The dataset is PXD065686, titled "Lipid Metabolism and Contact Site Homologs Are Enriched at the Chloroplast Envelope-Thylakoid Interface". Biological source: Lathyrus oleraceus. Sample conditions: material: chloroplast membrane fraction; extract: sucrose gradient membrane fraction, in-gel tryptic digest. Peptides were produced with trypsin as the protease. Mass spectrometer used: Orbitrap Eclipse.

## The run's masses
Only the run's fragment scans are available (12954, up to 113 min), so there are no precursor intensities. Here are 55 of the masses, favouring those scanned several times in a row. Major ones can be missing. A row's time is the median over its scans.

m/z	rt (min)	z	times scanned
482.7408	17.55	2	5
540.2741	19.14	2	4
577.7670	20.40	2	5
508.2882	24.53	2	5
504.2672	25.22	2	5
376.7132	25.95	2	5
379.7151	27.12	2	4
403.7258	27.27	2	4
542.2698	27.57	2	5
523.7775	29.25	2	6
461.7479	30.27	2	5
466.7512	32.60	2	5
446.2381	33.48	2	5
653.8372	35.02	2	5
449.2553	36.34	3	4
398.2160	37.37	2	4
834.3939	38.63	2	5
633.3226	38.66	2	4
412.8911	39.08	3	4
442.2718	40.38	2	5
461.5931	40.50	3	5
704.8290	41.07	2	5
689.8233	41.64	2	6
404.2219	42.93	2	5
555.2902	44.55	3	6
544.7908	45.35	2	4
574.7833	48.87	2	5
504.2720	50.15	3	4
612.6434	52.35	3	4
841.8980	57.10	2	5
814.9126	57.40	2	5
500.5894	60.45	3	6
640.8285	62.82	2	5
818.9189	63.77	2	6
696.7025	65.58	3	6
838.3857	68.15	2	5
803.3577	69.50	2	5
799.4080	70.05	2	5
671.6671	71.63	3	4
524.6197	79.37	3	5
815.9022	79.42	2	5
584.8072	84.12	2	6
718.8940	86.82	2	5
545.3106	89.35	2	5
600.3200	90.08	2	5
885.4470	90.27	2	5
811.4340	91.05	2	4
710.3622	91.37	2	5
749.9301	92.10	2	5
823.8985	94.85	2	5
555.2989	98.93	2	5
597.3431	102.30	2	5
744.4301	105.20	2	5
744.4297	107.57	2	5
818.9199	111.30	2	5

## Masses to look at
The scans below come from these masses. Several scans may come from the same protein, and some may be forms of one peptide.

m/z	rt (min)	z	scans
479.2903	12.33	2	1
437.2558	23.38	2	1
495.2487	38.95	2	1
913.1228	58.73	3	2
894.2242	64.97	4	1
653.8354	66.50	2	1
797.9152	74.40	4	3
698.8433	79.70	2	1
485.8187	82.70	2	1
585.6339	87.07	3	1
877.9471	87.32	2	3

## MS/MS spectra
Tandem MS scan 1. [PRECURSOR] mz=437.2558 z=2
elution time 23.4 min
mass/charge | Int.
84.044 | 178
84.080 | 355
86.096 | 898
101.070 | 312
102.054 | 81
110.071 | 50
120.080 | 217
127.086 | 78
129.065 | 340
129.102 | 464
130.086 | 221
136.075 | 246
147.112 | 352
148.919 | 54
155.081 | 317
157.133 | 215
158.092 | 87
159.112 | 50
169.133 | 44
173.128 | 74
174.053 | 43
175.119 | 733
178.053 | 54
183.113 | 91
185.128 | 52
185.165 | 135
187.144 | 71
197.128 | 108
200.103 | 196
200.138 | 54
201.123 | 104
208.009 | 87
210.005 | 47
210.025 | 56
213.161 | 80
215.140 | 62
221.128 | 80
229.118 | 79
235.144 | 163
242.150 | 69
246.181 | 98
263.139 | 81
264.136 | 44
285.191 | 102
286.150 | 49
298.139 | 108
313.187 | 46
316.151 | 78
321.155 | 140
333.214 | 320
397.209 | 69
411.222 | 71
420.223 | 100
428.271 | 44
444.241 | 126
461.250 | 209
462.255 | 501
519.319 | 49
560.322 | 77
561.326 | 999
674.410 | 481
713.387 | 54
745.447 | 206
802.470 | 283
Hits:
* AGALVQ(+0.98)SVK 99%
Ion assignments: y1 147.112 | y2 246.181 | y3 333.214 | y4 462.255 | y5 561.326 | y6 674.410 | y7 745.447 | y8 802.470 | b2 129.065 | b3 200.103 | b4 313.187 | y1-H2O 129.102 | y1-NH3 130.086 | y4-H2O 444.241 | a2 101.070 | a4 285.191 | int. AL-CO 157.133 | int. AL 185.128 | int. LV-CO 185.165 | int. VQ(+0.98)-CO 201.123 | int. LV 213.161 | int. VQ(+0.98) 229.118 | int. GAL 242.150 | int. VQ(+0.98)S-H2O 298.139 | int. VQ(+0.98)S 316.151 | K-NH3 immonium 84.080 | L/I immonium 86.096

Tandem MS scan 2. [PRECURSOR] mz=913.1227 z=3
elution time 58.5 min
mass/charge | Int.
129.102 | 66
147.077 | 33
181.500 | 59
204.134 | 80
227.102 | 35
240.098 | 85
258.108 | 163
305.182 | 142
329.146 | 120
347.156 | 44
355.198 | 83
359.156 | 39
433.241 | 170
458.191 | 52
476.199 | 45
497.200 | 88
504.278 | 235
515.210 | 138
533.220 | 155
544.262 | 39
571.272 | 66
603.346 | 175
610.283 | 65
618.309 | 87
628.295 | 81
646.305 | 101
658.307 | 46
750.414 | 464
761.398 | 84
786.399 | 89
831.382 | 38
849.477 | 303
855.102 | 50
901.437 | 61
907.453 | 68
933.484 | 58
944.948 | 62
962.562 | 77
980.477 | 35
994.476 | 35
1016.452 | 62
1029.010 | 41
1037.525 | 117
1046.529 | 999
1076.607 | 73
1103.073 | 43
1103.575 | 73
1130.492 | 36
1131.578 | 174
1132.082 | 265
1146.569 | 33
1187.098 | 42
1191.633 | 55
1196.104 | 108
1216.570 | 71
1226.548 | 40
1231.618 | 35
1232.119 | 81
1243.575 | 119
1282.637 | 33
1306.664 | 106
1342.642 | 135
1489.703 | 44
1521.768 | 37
Hits:
* SSTAEGIPEKTDSKDDNLVFVAGATGK 99%
Ion assignments: y2 204.134 | y3 305.182 | y5 433.241 | y6 504.278 | y7 603.346 | y8 750.414 | y9 849.477 | y10 962.562 | y11 1076.607 | y12 1191.633 | y13 1306.664 | y15^2 761.398 | y18^2 933.484 | y20^2 1046.529 | y21^2 1103.073 | y22^2 1131.578 | y23^2 1196.104 | y24^2 1231.618 | y25^3 855.102 | b4 347.156 | b5 476.199 | b6 533.220 | b7 646.305 | b12 1216.570 | b16^2 831.382 | b18^2 944.948 | b19^2 994.476 | y1-H2O 129.102 | y20-H2O^2 1037.525 | y23-H2O^2 1187.098 | b3-H2O 258.108 | b4-H2O 329.146 | b5-H2O 458.191 | b6-H2O 515.210 | b7-H2O 628.295 | a2 147.077 | a7 618.309 | p-NH3^3 907.453 | int. PE 227.102 | int. PEK 355.198 | int. KDD 359.156 | int. PEKTD 571.272 | int. PEKTDS 658.307 | y21^2+i 1103.575 | y22^2+i 1132.082 | y24^2+i 1232.119

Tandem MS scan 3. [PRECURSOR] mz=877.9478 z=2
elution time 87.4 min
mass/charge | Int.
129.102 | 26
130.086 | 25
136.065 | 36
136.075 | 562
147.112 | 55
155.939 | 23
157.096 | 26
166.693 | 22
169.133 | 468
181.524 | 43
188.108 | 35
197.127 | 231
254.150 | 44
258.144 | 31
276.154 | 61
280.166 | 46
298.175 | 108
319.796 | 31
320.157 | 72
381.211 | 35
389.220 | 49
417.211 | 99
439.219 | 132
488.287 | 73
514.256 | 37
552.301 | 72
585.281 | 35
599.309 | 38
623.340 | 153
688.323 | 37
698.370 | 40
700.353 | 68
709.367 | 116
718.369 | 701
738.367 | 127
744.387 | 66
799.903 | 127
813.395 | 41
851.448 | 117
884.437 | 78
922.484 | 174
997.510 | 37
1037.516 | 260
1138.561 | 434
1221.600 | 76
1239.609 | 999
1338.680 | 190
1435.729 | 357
Hits:
* VGYPVTTDALDALYEK 99%
Ion assignments: y1 147.112 | y2 276.154 | y3 439.219 | y4 552.301 | y5 623.340 | y6 738.367 | y7 851.448 | y8 922.484 | y9 1037.516 | y10 1138.561 | y11 1239.609 | y12 1338.680 | y13 1435.729 | y14^2 799.903 | b2 157.096 | b3 320.157 | b4 417.211 | b7 718.369 | y1-NH3 130.086 | y2-H2O 258.144 | y11-H2O 1221.600 | y13-H2O^2 709.367 | b6-H2O 599.309 | b7-H2O 700.353 | a2 129.102 | a4 389.220 | int. PV-CO 169.133 | int. PV 197.127 | int. PVT-H2O 280.166 | int. PVT 298.175 | Y immonium 136.075

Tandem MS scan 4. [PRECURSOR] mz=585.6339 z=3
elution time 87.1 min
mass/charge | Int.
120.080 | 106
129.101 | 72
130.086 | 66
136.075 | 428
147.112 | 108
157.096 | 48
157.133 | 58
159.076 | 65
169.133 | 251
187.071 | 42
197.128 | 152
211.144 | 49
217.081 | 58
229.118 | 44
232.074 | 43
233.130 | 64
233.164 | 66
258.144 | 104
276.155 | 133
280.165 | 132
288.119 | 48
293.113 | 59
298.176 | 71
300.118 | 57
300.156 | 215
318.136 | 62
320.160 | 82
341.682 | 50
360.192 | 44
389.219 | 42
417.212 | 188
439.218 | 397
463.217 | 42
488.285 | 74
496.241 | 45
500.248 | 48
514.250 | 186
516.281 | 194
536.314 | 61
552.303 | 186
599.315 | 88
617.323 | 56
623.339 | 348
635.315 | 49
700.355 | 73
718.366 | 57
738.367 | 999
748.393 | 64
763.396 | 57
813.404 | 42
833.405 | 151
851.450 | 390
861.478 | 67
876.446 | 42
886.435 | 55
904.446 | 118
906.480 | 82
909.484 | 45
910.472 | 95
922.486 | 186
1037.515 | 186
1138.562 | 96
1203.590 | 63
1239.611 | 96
The same neutral mass as scan 3, at another charge and at about the same time. The peaks in common include scan 3's y4, y5, y6, y7, y8, y9, y10 and y11.
Hits:
* VGYPVTTDALDALYEK 99%
Ion assignments: y1 147.112 | y2 276.155 | y3 439.218 | y4 552.303 | y5 623.339 | y6 738.367 | y7 851.450 | y8 922.486 | y9 1037.515 | y10 1138.562 | y11 1239.611 | b2 157.096 | b3 320.160 | b4 417.212 | b5 516.281 | b6 617.323 | b8 833.405 | b9 904.446 | b12 1203.590 | y1-NH3 130.086 | y2-H2O 258.144 | b6-H2O 599.315 | b9-H2O 886.435 | a2 129.101 | a4 389.219 | a5 488.285 | a9 876.446 | int. DA-CO 159.076 | int. PV-CO 169.133 | int. DA 187.071 | int. PV 197.128 | int. TD 217.081 | int. LD 229.118 | int. PVT-H2O 280.165 | int. TDA 288.119 | int. YE 293.113 | int. PVT 298.176 | int. DAL 300.156 | int. YPV 360.192 | int. DALY 463.217 | int. PVTTD 514.250 | Y immonium 136.075

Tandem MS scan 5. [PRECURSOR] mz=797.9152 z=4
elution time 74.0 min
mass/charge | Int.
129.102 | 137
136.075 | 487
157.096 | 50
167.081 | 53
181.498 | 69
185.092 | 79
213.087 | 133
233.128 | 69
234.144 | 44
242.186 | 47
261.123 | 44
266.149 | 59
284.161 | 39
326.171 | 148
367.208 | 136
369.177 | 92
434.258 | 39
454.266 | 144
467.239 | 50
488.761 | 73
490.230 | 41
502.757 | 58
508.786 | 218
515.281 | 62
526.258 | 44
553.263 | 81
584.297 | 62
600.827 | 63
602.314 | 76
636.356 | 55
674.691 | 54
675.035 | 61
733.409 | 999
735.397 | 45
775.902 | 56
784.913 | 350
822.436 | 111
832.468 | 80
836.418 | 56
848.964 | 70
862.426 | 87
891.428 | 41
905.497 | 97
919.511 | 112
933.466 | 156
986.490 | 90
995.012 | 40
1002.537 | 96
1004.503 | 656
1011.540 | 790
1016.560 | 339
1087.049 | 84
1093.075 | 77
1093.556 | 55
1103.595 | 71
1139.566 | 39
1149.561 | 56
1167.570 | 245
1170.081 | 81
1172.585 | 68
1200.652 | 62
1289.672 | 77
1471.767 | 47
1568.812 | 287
Hits:
* GKESLSPYAAYPDLKPPSSPSPSVPTTSLSK 99%
Ion assignments: y2 234.144 | y4 434.258 | y6 636.356 | y7 733.409 | y7^2 367.208 | y8 832.468 | y9 919.511 | y10 1016.560 | y10^2 508.786 | y11 1103.595 | y12 1200.652 | y12^2 600.827 | y15 1471.767 | y16 1568.812 | y16^2 784.913 | y17^2 848.964 | y18^2 905.497 | y20^2 1011.540 | y20^3 674.691 | y21^2 1093.075 | b5 515.281 | b6 602.314 | b8 862.426 | b9 933.466 | b9^2 467.239 | b10 1004.503 | b10^2 502.757 | b11 1167.570 | b19^2 995.012 | b21^2 1087.049 | y1-H2O 129.102 | y16-H2O^2 775.902 | y20-H2O^2 1002.537 | b10-H2O 986.490 | b11-H2O 1149.561 | b23-H2O^2 1170.081 | a11 1139.566 | int. SP-CO 157.096 | int. SP-H2O 167.081 | int. SP 185.092 | int. PD 213.087 | int. PY-CO 233.128 | int. LK 242.186 | int. PY 261.123 | int. PSV-H2O 266.149 | int. PSV 284.161 | int. PDL 326.171 | int. PPSS 369.177 | int. PDLK 454.266 | int. PPSSPS 553.263 | Y immonium 136.075

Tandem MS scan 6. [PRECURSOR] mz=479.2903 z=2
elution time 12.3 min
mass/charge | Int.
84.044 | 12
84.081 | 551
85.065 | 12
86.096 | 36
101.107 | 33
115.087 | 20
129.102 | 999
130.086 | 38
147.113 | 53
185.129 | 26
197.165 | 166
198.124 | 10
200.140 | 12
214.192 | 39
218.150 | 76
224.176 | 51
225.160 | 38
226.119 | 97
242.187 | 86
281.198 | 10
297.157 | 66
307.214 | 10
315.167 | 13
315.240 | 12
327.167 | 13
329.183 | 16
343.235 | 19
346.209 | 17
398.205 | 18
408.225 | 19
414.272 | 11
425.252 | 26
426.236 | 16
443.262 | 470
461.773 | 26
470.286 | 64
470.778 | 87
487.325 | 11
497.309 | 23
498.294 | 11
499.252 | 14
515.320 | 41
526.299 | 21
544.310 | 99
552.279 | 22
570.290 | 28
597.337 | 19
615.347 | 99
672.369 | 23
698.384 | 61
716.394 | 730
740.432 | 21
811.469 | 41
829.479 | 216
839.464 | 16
Hits:
* KITATPQAK 99%
Ion assignments: y1 147.113 | y2 218.150 | y3 346.209 | y4 443.262 | y5 544.310 | y6 615.347 | y7 716.394 | y8 829.479 | b2 242.187 | b3 343.235 | b4 414.272 | b5 515.320 | b7 740.432 | b8 811.469 | y1-H2O 129.102 | y1-NH3 130.086 | y2-H2O 200.140 | y3-NH3 329.183 | y4-H2O 425.252 | y4-NH3 426.236 | y5-H2O 526.299 | y6-H2O 597.337 | y7-H2O 698.384 | b2-H2O 224.176 | b2-NH3 225.160 | b5-H2O 497.309 | b5-NH3 498.294 | a1 101.107 | a2 214.192 | a3 315.240 | a5 487.325 | p-H2O^2 470.286 | p-NH3^2 470.778 | int. PQ-CO 198.124 | int. PQ 226.119 | int. PQA 297.157 | int. TPQ 327.167 | int. ATPQ 398.205 | Q-NH3 immonium 84.044 | K-NH3 immonium 84.081 | L/I immonium 86.096

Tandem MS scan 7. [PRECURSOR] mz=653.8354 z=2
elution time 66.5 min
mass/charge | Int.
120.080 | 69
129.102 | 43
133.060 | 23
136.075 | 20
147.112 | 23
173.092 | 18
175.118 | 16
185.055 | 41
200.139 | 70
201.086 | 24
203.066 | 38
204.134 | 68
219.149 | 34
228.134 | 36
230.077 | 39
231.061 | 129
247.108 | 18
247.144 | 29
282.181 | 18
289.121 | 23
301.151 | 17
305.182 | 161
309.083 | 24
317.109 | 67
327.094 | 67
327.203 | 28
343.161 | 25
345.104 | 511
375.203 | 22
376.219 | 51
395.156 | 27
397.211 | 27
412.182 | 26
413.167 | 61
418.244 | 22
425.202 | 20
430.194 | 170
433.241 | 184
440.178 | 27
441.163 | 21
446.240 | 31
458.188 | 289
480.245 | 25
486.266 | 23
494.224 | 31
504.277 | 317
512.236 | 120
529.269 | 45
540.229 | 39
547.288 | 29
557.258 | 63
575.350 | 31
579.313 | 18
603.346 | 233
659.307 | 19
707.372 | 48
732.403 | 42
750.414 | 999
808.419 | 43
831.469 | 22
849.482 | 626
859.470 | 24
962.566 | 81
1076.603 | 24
Relative to scan 2, the neutral mass is about 1430.69 Da lighter. Recurring here: that scan's y3, y5, y6, y7, y8, y9, y10 and y11.
Hits:
* DDNLVFVAGATGK 99%
Ion assignments: y1 147.112 | y2 204.134 | y3 305.182 | y4 376.219 | y5 433.241 | y6 504.277 | y7 603.346 | y8 750.414 | y9 849.482 | y10 962.566 | y11 1076.603 | b2 231.061 | b3 345.104 | b4 458.188 | b5 557.258 | y1-H2O 129.102 | y6-H2O 486.266 | y8-H2O 732.403 | y9-H2O 831.469 | b3-H2O 327.094 | b4-H2O 440.178 | b4-NH3 441.163 | b5-NH3 540.229 | a2 203.066 | a3 317.109 | a4 430.194 | int. AT 173.092 | int. NL-CO 200.139 | int. VF-CO 219.149 | int. NL 228.134 | int. DN 230.077 | int. VF 247.144 | int. AGAT 301.151 | int. NLV 327.203 | int. DNL 343.161 | int. FVAG 375.203 | F immonium 120.080
Further peaks fit a co-eluting peptide: EM(+15.99)KLEENDFTGAVFEGK (3+), giving y4 480.245 | y5 579.313 | y7 707.372 | y8 808.419

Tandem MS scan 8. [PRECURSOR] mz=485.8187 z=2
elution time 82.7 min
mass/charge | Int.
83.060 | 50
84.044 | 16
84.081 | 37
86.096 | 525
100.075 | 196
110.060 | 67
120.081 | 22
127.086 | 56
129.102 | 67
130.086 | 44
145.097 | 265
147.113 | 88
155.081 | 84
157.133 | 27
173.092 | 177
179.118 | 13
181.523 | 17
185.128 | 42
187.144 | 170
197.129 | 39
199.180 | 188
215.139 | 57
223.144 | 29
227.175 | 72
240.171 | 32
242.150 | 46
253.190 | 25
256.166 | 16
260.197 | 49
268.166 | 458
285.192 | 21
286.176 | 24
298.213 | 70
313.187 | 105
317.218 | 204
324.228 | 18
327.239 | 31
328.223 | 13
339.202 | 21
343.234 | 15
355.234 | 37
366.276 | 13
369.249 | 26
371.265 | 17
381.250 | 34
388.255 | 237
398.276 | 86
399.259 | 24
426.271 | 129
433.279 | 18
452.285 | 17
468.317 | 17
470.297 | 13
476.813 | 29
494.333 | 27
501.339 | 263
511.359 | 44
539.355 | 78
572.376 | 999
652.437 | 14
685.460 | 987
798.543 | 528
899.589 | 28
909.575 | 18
Hits:
* ATLLALAGLK 99%
Ion assignments: y1 147.113 | y2 260.197 | y3 317.218 | y4 388.255 | y5 501.339 | y6 572.376 | y7 685.460 | y7^2 343.234 | y8 798.543 | y9 899.589 | b2 173.092 | b3 286.176 | b4 399.259 | b5 470.297 | y1-H2O 129.102 | y1-NH3 130.086 | b2-H2O 155.081 | b3-H2O 268.166 | b4-H2O 381.250 | b5-H2O 452.285 | a2 145.097 | a4 371.265 | p-H2O^2 476.813 | int. LA-CO 157.133 | int. LA 185.128 | int. TL-CO 187.144 | int. TL-H2O 197.129 | int. LL-CO 199.180 | int. TL 215.139 | int. LL 227.175 | int. LAG 242.150 | int. ALA 256.166 | int. LLA 298.213 | int. ALAG 313.187 | int. TLL 328.223 | int. LAGL 355.234 | int. LALA 369.249 | K-NH3 immonium 84.081 | L/I immonium 86.096

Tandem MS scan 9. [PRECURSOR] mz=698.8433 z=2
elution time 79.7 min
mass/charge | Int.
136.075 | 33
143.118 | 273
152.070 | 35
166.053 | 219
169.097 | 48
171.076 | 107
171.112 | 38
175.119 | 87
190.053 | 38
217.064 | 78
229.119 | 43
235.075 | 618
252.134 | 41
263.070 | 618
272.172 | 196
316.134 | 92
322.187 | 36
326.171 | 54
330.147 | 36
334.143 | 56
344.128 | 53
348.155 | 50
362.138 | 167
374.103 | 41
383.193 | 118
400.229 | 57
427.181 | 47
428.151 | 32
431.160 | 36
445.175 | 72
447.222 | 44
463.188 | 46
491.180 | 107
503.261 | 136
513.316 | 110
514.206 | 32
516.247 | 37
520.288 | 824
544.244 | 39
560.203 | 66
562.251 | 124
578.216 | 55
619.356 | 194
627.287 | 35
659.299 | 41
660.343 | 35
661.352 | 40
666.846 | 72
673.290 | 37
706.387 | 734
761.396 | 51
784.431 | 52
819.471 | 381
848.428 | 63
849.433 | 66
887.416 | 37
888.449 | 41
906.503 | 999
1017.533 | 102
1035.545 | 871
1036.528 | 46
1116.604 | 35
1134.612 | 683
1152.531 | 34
Hits:
* N(+0.98)M(+15.99)VESLSVPTFR 99%
Ion assignments: y1 175.119 | y2 322.187 | y4 520.288 | y5 619.356 | y6 706.387 | y7 819.471 | y8 906.503 | y9 1035.545 | y10 1134.612 | b2 263.070 | b3 362.138 | b4 491.180 | b5 578.216 | y4-NH3 503.261 | y9-H2O 1017.533 | y10-H2O 1116.604 | b3-H2O 344.128 | b4-CH4SO 427.181 | b5-H2O 560.203 | b6-H2O 673.290 | a2 235.075 | a3 334.143 | a4 463.188 | p-CH4SO^2 666.846 | int. VE 229.119

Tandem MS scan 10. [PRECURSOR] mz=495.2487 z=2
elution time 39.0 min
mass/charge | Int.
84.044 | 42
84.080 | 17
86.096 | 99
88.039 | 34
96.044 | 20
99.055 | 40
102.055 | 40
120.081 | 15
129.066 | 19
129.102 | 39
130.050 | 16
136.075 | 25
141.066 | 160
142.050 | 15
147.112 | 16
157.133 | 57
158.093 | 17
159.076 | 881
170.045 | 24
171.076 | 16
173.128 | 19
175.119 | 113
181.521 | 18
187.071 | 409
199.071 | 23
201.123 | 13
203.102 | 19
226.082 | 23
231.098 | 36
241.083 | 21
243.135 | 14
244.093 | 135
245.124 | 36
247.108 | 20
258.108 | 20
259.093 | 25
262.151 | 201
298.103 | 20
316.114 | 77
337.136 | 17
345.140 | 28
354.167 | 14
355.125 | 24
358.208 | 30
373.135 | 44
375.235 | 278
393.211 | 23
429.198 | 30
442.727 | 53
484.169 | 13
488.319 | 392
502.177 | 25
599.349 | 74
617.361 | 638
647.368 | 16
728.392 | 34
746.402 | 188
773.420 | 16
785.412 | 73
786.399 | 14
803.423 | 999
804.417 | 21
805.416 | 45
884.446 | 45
Hits:
* DAGEELLSR 99%
Ion assignments: y1 175.119 | y2 262.151 | y3 375.235 | y4 488.319 | y5 617.361 | y6 746.402 | y7 803.423 | b2 187.071 | b3 244.093 | b4 373.135 | b5 502.177 | y1-NH3 158.093 | y2-NH3 245.124 | y3-NH3 358.208 | y5-H2O 599.349 | y6-H2O 728.392 | y7-H2O 785.412 | y7-NH3 786.399 | y7-H2O^2 393.211 | b3-H2O 226.082 | b4-H2O 355.125 | b5-H2O 484.169 | a1 88.039 | a2 159.076 | a4 345.140 | int. AG 129.066 | int. LS-CO 173.128 | int. LS 201.123 | int. EE-CO 231.098 | int. EE-H2O 241.083 | int. EL 243.135 | int. AGE 258.108 | int. EE 259.093 | int. GEE-H2O 298.103 | int. GEE 316.114 | int. GEEL 429.198 | E-H2O immonium 84.044 | L/I immonium 86.096 | E immonium 102.055

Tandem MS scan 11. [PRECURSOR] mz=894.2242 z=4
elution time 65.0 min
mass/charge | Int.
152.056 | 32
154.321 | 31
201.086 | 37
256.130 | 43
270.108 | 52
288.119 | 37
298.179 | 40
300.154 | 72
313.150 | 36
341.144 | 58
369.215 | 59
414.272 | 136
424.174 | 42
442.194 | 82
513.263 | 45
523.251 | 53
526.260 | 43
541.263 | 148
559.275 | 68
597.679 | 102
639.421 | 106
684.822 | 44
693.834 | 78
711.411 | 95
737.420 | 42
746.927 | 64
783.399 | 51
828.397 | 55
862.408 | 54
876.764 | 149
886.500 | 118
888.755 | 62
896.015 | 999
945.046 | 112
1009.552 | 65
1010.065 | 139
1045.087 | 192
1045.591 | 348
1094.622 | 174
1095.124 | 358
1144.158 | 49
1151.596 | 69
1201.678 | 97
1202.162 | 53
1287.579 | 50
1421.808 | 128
Hits:
* ADTATVSNTGPSANVVAEVPSIAPQKETAQPKPVAK 90%
Ion assignments: y4 414.272 | y6 639.421 | y13 1421.808 | y13^2 711.411 | y14^2 746.927 | y18^2 945.046 | y20^2 1045.087 | y21^2 1094.622 | y22^2 1144.158 | b3 288.119 | b6 559.275 | b14 1287.579 | y17-H2O^2 886.500 | b3-H2O 270.108 | b4-H2O 341.144 | b5-H2O 442.194 | b6-H2O 541.263 | int. TGP 256.130 | int. PSI 298.179 | int. VAE 300.154 | int. GPSA 313.150 | int. PSIA 369.215 | y20^2+i 1045.591 | y21^2+i 1095.124

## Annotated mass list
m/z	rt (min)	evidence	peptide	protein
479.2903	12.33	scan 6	KITATPQAK	Dihydrolipoamide acetyltransferase component of pyruvate dehydrogenase complex (A0A9D4WGX6)
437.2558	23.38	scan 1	AGALVQ(+0.98)SVK	TIC62
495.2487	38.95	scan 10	DAGEELLSR	HEMC
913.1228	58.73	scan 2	SSTAEGIPEKTDSKDDNLVFVAGATGK	TIC62
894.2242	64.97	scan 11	ADTATVSNTGPSANVVAEVPSIAPQKETAQPKPVAK	a variant or close relative of TIC62
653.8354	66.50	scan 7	DDNLVFVAGATGK	TIC62
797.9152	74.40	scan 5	GKESLSPYAAYPDLKPPSSPSPSVPTTSLSK	TIC62
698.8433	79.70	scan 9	N(+0.98)M(+15.99)VESLSVPTFR	Dihydrolipoamide acetyltransferase component of pyruvate dehydrogenase complex (A0A9D4WGX6)
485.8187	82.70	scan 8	ATLLALAGLK	HEMC
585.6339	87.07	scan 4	VGYPVTTDALDALYEK	Dihydrolipoamide acetyltransferase component of pyruvate dehydrogenase complex (A0A9D4WGX6)
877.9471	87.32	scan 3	VGYPVTTDALDALYEK	Dihydrolipoamide acetyltransferase component of pyruvate dehydrogenase complex (A0A9D4WGX6)

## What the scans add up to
- Scans 1, 2, 5, 7 and 11: 5 peptides of Protein TIC 62, chloroplastic (TIC62, Q8SKU2) or of its close relatives.
- Scans 3, 4, 6 and 9: 3 peptides of Dihydrolipoamide acetyltransferase component of pyruvate dehydrogenase complex (KIW84_066128, A0A9D4WGX6). These scans cover residues 184-192 and 276-303 of its 482 residues.
- Scans 8 and 10: 2 peptides of Porphobilinogen deaminase, chloroplastic (HEMC, Q43082). These scans cover residues 227-236 and 353-361 of its 369 residues.